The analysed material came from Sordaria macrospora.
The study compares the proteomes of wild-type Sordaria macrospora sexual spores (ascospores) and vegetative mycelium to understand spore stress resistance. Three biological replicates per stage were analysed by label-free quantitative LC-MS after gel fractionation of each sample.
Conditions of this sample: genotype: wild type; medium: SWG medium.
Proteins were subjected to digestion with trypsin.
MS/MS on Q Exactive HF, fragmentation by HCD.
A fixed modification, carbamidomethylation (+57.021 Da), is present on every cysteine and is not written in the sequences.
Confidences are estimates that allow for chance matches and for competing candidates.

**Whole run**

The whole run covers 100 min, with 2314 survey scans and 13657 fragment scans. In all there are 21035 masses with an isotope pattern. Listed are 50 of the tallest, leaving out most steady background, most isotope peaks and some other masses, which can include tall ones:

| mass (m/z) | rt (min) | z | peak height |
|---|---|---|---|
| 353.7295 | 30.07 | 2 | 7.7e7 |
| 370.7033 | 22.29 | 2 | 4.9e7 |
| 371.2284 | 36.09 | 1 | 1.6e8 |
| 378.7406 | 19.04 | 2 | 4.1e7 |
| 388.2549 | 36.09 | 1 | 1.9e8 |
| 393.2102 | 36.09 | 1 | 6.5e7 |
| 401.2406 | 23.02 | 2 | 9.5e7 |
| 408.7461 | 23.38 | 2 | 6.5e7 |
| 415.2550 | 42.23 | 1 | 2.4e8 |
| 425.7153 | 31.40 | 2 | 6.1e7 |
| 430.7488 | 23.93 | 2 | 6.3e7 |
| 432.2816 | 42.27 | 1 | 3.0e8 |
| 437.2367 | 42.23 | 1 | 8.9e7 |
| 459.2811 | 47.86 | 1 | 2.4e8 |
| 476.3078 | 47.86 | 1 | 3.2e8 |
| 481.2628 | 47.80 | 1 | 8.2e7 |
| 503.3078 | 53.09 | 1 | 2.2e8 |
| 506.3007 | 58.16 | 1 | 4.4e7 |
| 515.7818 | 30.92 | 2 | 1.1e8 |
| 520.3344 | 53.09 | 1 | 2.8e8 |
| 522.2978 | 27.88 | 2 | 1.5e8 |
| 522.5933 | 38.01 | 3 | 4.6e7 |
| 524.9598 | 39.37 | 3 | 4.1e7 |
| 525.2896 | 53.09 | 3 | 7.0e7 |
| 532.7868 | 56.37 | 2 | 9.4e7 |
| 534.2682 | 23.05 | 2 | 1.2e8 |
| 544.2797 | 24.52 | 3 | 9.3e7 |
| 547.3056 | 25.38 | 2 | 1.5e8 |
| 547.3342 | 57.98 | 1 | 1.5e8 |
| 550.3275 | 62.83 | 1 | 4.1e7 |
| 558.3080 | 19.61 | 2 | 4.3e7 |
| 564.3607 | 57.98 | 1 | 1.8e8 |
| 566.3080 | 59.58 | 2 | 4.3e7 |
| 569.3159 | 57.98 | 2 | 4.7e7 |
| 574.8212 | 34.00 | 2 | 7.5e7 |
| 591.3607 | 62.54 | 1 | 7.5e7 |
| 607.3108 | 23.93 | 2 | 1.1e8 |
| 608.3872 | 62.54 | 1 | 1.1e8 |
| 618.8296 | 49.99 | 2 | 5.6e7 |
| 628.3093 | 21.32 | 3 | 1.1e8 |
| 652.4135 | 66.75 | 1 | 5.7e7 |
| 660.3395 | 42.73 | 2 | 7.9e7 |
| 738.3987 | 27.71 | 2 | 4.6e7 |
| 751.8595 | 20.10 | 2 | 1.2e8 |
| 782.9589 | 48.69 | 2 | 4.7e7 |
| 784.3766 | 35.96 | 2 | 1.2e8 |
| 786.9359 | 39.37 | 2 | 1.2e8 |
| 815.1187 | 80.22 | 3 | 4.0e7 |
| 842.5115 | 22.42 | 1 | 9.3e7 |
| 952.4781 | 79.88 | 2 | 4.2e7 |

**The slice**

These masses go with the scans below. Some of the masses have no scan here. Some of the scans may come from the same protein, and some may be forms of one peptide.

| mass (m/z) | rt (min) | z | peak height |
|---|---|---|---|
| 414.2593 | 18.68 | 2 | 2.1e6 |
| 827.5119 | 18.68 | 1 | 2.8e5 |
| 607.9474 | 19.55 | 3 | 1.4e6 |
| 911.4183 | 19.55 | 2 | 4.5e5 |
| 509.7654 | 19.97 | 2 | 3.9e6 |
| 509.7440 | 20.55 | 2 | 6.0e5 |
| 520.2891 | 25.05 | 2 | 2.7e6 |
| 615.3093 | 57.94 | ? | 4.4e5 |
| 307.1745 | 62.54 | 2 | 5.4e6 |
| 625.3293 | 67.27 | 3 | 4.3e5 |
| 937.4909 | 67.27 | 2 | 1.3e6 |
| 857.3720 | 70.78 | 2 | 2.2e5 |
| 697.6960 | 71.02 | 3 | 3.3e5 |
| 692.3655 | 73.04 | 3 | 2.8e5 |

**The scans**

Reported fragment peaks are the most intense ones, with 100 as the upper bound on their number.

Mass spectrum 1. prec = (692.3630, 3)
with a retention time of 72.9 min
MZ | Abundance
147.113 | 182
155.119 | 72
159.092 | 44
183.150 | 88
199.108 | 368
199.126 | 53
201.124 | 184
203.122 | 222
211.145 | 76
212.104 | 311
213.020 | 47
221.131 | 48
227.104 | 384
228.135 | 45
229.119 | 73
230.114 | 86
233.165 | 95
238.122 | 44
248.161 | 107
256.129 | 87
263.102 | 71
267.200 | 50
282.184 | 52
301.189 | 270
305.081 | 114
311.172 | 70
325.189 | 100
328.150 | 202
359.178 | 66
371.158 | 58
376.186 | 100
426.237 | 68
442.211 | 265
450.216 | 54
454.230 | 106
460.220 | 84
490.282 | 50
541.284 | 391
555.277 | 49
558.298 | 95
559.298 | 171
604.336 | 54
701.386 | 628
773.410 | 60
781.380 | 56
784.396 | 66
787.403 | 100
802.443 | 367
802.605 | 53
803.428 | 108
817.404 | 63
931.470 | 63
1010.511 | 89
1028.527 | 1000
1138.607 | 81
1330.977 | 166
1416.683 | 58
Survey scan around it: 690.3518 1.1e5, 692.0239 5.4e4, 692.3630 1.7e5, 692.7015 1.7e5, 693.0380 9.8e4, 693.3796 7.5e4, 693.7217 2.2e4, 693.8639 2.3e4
Candidates, best first:
1. MVQTVIDFLPETPNLETK	99%
Protein: PCI domain-containing protein (SMACR_04308, A0A8S9A2G9)
Labelled peaks: 147.113: y1 | 248.161: y2 | 490.282: y4 | 604.336: y5 | 701.386: y6 | 802.443: y7 | 931.470: y8 | 1028.527: y9 | 359.178: b3 | 460.220: b4 | 559.298: b5 | 787.403: b7 | 1010.511: y9-H2O | 442.211: b4-H2O | 541.284: b5-H2O | 203.122: a2 | 183.150: int(LP-CO) | 199.108: int(TP) | 201.124: int(TV) | 211.145: int(LP) | 212.104: int(PN) | 227.104: int(PE) | 228.135: int(VQ) | 229.119: int(ID) | 230.114: int(QT) | 263.102: int(DF) | 325.189: int(PNL) | 328.150: int(PET) | 376.186: int(IDF) | 426.237: int(TPNL) | 454.230: int(PNLE) | 555.277: int(PNLET)

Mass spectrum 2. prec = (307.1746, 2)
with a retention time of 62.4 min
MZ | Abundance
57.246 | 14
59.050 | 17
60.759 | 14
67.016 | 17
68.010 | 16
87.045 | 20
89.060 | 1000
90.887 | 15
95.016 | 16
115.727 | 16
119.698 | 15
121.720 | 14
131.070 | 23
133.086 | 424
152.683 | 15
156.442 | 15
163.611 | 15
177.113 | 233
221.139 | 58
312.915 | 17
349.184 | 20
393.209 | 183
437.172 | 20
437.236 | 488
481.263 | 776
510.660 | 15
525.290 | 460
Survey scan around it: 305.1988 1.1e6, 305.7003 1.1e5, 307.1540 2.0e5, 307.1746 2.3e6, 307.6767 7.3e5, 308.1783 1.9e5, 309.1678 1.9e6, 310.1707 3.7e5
Candidates, best first: unidentified

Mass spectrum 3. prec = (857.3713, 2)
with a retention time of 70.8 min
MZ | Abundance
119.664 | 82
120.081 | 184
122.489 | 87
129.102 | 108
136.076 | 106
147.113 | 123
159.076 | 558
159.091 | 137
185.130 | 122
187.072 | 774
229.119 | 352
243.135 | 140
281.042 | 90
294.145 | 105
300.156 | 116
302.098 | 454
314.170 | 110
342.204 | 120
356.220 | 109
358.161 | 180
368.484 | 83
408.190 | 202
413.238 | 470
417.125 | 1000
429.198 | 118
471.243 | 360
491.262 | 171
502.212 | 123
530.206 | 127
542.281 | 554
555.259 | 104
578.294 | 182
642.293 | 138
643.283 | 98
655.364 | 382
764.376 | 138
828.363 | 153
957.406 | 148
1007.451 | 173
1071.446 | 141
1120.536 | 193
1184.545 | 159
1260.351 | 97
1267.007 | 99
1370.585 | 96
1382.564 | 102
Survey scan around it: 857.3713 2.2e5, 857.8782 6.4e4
Candidates, best first:
1. DADDILNEWSFNM[+15.9949]K	90%
Protein: PCI domain-containing protein (SMACR_04308, A0A8S9A2G9)
Labelled peaks: 147.113: y1 | 294.145: y2 | 408.190: y3 | 555.259: y4 | 642.293: y5 | 828.363: y6 | 957.406: y7 | 1071.446: y8 | 1184.545: y9 | 187.072: b2 | 302.098: b3 | 417.125: b4 | 530.206: b5 | 643.283: b6 | 129.102: y1-H2O | 491.262: y4-CH4SO | 578.294: y5-CH4SO | 764.376: y6-CH4SO | 1007.451: y8-CH4SO | 1120.536: y9-CH4SO | 159.076: a2 | 502.212: a5 | 229.119: int(DI) | 342.204: int(DIL) | 120.081: immonium F | 159.091: immonium W

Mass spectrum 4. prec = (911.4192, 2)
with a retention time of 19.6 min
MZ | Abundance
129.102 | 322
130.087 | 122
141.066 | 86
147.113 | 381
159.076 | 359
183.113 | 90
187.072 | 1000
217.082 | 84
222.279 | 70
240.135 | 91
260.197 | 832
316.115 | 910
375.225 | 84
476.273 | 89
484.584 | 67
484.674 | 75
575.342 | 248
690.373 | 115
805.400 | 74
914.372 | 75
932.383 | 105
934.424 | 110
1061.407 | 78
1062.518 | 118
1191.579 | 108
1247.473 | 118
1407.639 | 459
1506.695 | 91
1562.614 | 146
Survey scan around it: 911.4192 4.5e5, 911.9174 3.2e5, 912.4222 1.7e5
Candidates, best first:
1. GEEVSEEKEDDVTDLK	99%
Protein: PCI domain-containing protein (SMACR_04308, A0A8S9A2G9)
Labelled peaks: 147.113: y1 | 260.197: y2 | 375.225: y3 | 476.273: y4 | 575.342: y5 | 690.373: y6 | 805.400: y7 | 934.424: y8 | 1062.518: y9 | 1191.579: y10 | 1407.639: y12 | 1506.695: y13 | 187.072: b2 | 316.115: b3 | 1247.473: b11 | 1562.614: b14 | 129.102: y1-H2O | 130.087: y1-NH3 | 159.076: a2 | 217.082: int(SE)

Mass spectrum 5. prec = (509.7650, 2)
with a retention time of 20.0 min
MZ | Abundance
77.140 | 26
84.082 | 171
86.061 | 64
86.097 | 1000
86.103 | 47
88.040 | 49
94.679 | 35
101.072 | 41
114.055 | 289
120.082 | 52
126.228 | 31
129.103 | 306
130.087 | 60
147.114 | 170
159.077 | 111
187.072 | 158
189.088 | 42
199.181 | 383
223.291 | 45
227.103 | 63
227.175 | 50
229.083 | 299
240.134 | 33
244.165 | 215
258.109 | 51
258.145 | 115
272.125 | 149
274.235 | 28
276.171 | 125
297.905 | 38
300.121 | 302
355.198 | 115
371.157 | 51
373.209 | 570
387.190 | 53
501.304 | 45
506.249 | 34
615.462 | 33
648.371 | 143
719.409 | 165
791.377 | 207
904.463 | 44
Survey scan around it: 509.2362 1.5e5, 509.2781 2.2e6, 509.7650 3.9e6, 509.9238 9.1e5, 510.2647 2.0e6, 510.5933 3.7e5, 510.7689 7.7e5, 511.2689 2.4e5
Candidates, best first:
1. [+42.0106]-ADAAFKPEK	99%
Protein: PCI domain-containing protein (SMACR_04308, A0A8S9A2G9)
Labelled peaks: 147.114: y1 | 373.209: y3 | 501.304: y4 | 648.371: y5 | 719.409: y6 | 114.055: b1 | 229.083: b2 | 300.121: b3 | 371.157: b4 | 129.103: y1-H2O | 130.087: y1-NH3 | 258.145: y2-H2O | 355.198: y3-H2O | 86.061: a1 | 272.125: a3 | 159.077: int(DA-CO) | 187.072: int(DA) | 227.103: int(PE) | 258.109: int(DAA) | 276.171: int(FK) | 84.082: immonium K-NH3 | 88.040: immonium D | 120.082: immonium F

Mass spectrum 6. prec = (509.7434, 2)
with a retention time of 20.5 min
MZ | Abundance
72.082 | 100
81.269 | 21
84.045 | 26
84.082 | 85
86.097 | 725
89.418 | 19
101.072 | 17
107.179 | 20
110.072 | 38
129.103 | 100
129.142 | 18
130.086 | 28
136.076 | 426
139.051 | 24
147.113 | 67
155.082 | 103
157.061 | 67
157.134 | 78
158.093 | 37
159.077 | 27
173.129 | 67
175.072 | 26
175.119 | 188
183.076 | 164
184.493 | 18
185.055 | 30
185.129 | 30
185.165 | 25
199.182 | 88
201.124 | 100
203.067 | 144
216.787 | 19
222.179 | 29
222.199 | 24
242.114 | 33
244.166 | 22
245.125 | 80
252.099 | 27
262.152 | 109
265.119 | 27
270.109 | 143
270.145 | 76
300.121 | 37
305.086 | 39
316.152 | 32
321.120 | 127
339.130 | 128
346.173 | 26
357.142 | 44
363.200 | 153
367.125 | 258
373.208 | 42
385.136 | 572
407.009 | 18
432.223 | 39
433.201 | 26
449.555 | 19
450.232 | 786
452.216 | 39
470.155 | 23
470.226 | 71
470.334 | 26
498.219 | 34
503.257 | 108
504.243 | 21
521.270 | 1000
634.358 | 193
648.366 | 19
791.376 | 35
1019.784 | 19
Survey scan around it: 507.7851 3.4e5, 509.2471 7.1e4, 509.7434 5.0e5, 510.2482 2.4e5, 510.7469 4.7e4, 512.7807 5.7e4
Candidates, best first:
1. [-17.0265]-QASDLASTSR	99%
Protein: PCI domain-containing protein (SMACR_04308, A0A8S9A2G9)
Labelled peaks: 175.119: y1 | 262.152: y2 | 363.200: y3 | 450.232: y4 | 521.270: y5 | 634.358: y6 | 183.076: b2 | 270.109: b3 | 385.136: b4 | 498.219: b5 | 158.093: y1-NH3 | 245.125: y2-NH3 | 346.173: y3-NH3 | 432.223: y4-H2O | 433.201: y4-NH3 | 503.257: y5-H2O | 504.243: y5-NH3 | 252.099: b3-H2O | 367.125: b4-H2O | 84.045: a1 | 155.082: a2 | 242.114: a3 | 357.142: a4 | 470.226: a5 | 157.134: int(LA-CO) | 159.077: int(AS) | 175.072: int(SD-CO) | 185.055: int(SD-H2O) | 185.129: int(LA) | 203.067: int(SD) | 316.152: int(SDL) | 373.208: int(LAST) | 86.097: immonium L/I | 101.072: immonium Q

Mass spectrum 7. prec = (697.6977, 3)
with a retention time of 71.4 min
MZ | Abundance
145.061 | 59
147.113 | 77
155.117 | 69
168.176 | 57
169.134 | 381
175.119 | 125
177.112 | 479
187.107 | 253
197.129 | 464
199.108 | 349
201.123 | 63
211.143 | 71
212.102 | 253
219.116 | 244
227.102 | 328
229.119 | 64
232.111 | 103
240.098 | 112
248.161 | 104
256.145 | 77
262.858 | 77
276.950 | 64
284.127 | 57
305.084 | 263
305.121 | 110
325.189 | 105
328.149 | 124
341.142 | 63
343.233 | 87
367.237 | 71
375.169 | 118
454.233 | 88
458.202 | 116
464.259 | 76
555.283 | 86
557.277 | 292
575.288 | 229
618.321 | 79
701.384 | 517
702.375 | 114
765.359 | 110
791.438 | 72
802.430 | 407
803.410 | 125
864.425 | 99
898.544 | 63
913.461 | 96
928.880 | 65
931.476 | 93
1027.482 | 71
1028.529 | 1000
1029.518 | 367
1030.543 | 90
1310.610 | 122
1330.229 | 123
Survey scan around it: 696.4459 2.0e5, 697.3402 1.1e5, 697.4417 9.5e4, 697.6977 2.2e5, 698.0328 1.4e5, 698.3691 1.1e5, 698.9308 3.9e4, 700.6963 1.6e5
Compared with scan 1, this peptide measures about 16.00 Da heavier. The peaks in common include scan 1's y1, y2, y6, y7, y8 and y9. Moved by the same mass: scan 1's b5 to 575.288.
Candidates, best first:
1. M[+15.9949]VQTVIDFLPETPNLETK	99%
Protein: PCI domain-containing protein (SMACR_04308, A0A8S9A2G9)
Labelled peaks: 147.113: y1 | 248.161: y2 | 701.384: y6 | 802.430: y7 | 931.476: y8 | 1028.529: y9 | 375.169: b3 | 575.288: b5 | 913.461: y8-H2O | 557.277: b5-H2O | 219.116: a2 | 325.189: int(PNL) | 328.149: int(PET) | 454.233: int(PNLE) | 555.283: int(PNLET)

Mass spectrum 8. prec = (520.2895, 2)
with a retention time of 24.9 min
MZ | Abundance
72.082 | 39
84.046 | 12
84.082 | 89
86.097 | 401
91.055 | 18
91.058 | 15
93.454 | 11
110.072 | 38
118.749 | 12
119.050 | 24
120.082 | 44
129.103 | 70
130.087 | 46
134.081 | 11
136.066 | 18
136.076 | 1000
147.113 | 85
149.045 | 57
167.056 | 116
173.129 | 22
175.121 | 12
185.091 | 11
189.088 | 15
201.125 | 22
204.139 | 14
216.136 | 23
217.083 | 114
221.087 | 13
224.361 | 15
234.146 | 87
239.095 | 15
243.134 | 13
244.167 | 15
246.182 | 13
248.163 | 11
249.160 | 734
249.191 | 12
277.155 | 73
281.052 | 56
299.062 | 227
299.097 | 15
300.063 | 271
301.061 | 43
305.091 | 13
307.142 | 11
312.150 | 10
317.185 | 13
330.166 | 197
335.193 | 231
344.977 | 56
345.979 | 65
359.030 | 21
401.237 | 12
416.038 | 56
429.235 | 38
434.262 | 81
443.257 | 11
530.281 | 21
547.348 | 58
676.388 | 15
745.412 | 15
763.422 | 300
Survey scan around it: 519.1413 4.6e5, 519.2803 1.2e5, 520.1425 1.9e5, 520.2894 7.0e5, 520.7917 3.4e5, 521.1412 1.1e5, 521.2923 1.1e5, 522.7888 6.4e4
Candidates, best first:
1. YISELVTSK	99%
Protein: PCI domain-containing protein (SMACR_04308, A0A8S9A2G9)
Labelled peaks: 147.113: y1 | 234.146: y2 | 335.193: y3 | 434.262: y4 | 547.348: y5 | 676.388: y6 | 763.422: y7 | 277.155: b2 | 129.103: y1-H2O | 130.087: y1-NH3 | 216.136: y2-H2O | 317.185: y3-H2O | 745.412: y7-H2O | 249.160: a2 | 173.129: int(IS-CO) | 189.088: int(TS) | 201.125: int(IS) | 217.083: int(SE) | 243.134: int(EL) | 330.166: int(ISE) | 401.237: int(LVTS) | 429.235: int(SELV) | 72.082: immonium V | 84.046: immonium E-H2O | 84.082: immonium K-NH3 | 86.097: immonium L/I | 136.076: immonium Y

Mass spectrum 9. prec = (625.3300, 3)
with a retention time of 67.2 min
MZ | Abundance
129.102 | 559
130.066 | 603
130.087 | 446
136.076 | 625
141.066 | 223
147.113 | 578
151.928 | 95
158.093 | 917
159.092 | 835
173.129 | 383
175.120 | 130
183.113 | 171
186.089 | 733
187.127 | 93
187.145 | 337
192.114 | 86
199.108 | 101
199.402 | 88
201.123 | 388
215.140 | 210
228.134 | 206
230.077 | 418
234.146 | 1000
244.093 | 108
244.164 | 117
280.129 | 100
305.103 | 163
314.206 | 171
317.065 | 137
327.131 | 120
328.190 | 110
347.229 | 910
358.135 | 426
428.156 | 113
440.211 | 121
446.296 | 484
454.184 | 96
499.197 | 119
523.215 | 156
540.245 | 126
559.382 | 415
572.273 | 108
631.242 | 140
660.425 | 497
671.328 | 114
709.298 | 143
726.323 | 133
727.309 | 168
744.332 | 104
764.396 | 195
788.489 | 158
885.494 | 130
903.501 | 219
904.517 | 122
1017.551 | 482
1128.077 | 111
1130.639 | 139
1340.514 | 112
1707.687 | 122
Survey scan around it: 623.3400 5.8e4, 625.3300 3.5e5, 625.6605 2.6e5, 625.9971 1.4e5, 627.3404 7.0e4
Candidates, best first:
1. NAGDWSLLNDQTLVLSK	99%
Protein: PCI domain-containing protein (SMACR_04308, A0A8S9A2G9)
Labelled peaks: 147.113: y1 | 234.146: y2 | 347.229: y3 | 446.296: y4 | 559.382: y5 | 660.425: y6 | 788.489: y7 | 903.501: y8 | 1017.551: y9 | 1130.639: y10 | 186.089: b2 | 358.135: b4 | 631.242: b6 | 744.332: b7 | 129.102: y1-H2O | 130.087: y1-NH3 | 215.140: y4-NH3++ | 885.494: y8-H2O | 726.323: b7-H2O | 727.309: b7-NH3 | 158.093: a2 | 173.129: int(SL-CO) | 183.113: int(SL-H2O) | 201.123: int(SL) | 228.134: int(LN) | 230.077: int(ND) | 244.093: int(DQ) | 314.206: int(SLL) | 159.092: immonium W

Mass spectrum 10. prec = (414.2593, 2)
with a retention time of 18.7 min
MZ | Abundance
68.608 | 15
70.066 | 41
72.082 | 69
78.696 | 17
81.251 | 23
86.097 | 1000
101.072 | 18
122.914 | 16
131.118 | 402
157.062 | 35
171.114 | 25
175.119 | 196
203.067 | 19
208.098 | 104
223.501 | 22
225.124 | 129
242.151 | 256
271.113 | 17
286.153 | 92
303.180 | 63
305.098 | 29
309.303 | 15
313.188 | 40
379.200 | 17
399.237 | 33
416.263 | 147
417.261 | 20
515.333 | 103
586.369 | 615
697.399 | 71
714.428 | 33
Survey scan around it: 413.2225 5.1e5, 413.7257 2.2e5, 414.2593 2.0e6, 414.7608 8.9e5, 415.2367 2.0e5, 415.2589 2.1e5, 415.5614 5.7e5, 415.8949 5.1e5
Candidates, best first:
1. LQAVLQR	99%
Protein: PCI domain-containing protein (SMACR_04308, A0A8S9A2G9)
Labelled peaks: 175.119: y1 | 303.180: y2 | 416.263: y3 | 515.333: y4 | 586.369: y5 | 714.428: y6 | 242.151: b2 | 313.188: b3 | 286.153: y2-NH3 | 399.237: y3-NH3 | 697.399: y6-NH3 | 225.124: b2-NH3 | 171.114: int(AV) | 72.082: immonium V | 86.097: immonium L/I | 101.072: immonium Q

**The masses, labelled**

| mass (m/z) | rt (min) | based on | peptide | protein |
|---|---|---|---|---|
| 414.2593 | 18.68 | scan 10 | LQAVLQR | PCI domain-containing protein (A0A8S9A2G9) |
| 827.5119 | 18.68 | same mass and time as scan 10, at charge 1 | LQAVLQR | PCI domain-containing protein (A0A8S9A2G9) |
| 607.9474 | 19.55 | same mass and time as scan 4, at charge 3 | GEEVSEEKEDDVTDLK | PCI domain-containing protein (A0A8S9A2G9) |
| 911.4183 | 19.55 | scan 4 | GEEVSEEKEDDVTDLK | PCI domain-containing protein (A0A8S9A2G9) |
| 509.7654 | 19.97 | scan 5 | [+42.0106]-ADAAFKPEK | PCI domain-containing protein (A0A8S9A2G9) |
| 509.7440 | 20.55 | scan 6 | [-17.0265]-QASDLASTSR | PCI domain-containing protein (A0A8S9A2G9) |
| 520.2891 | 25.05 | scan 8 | YISELVTSK | PCI domain-containing protein (A0A8S9A2G9) |
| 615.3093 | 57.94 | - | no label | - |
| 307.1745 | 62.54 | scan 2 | no label | - |
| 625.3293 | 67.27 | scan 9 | NAGDWSLLNDQTLVLSK | PCI domain-containing protein (A0A8S9A2G9) |
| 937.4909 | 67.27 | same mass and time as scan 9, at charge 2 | NAGDWSLLNDQTLVLSK | PCI domain-containing protein (A0A8S9A2G9) |
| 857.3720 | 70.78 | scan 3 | DADDILNEWSFNM[+15.9949]K | PCI domain-containing protein (A0A8S9A2G9) |
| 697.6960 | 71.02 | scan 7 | M[+15.9949]VQTVIDFLPETPNLETK | PCI domain-containing protein (A0A8S9A2G9) |
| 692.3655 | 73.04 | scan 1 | MVQTVIDFLPETPNLETK | PCI domain-containing protein (A0A8S9A2G9) |

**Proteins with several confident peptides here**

- Scans 1, 3, 4, 5, 6, 7, 8, 9 and 10: 8 peptides of PCI domain-containing protein (SMACR_04308, A0A8S9A2G9). These scans cover residues 2-10, 47-56, 67-83, 95-112, 230-245, 285-291, 413-421 and 441-454 of its 494 residues.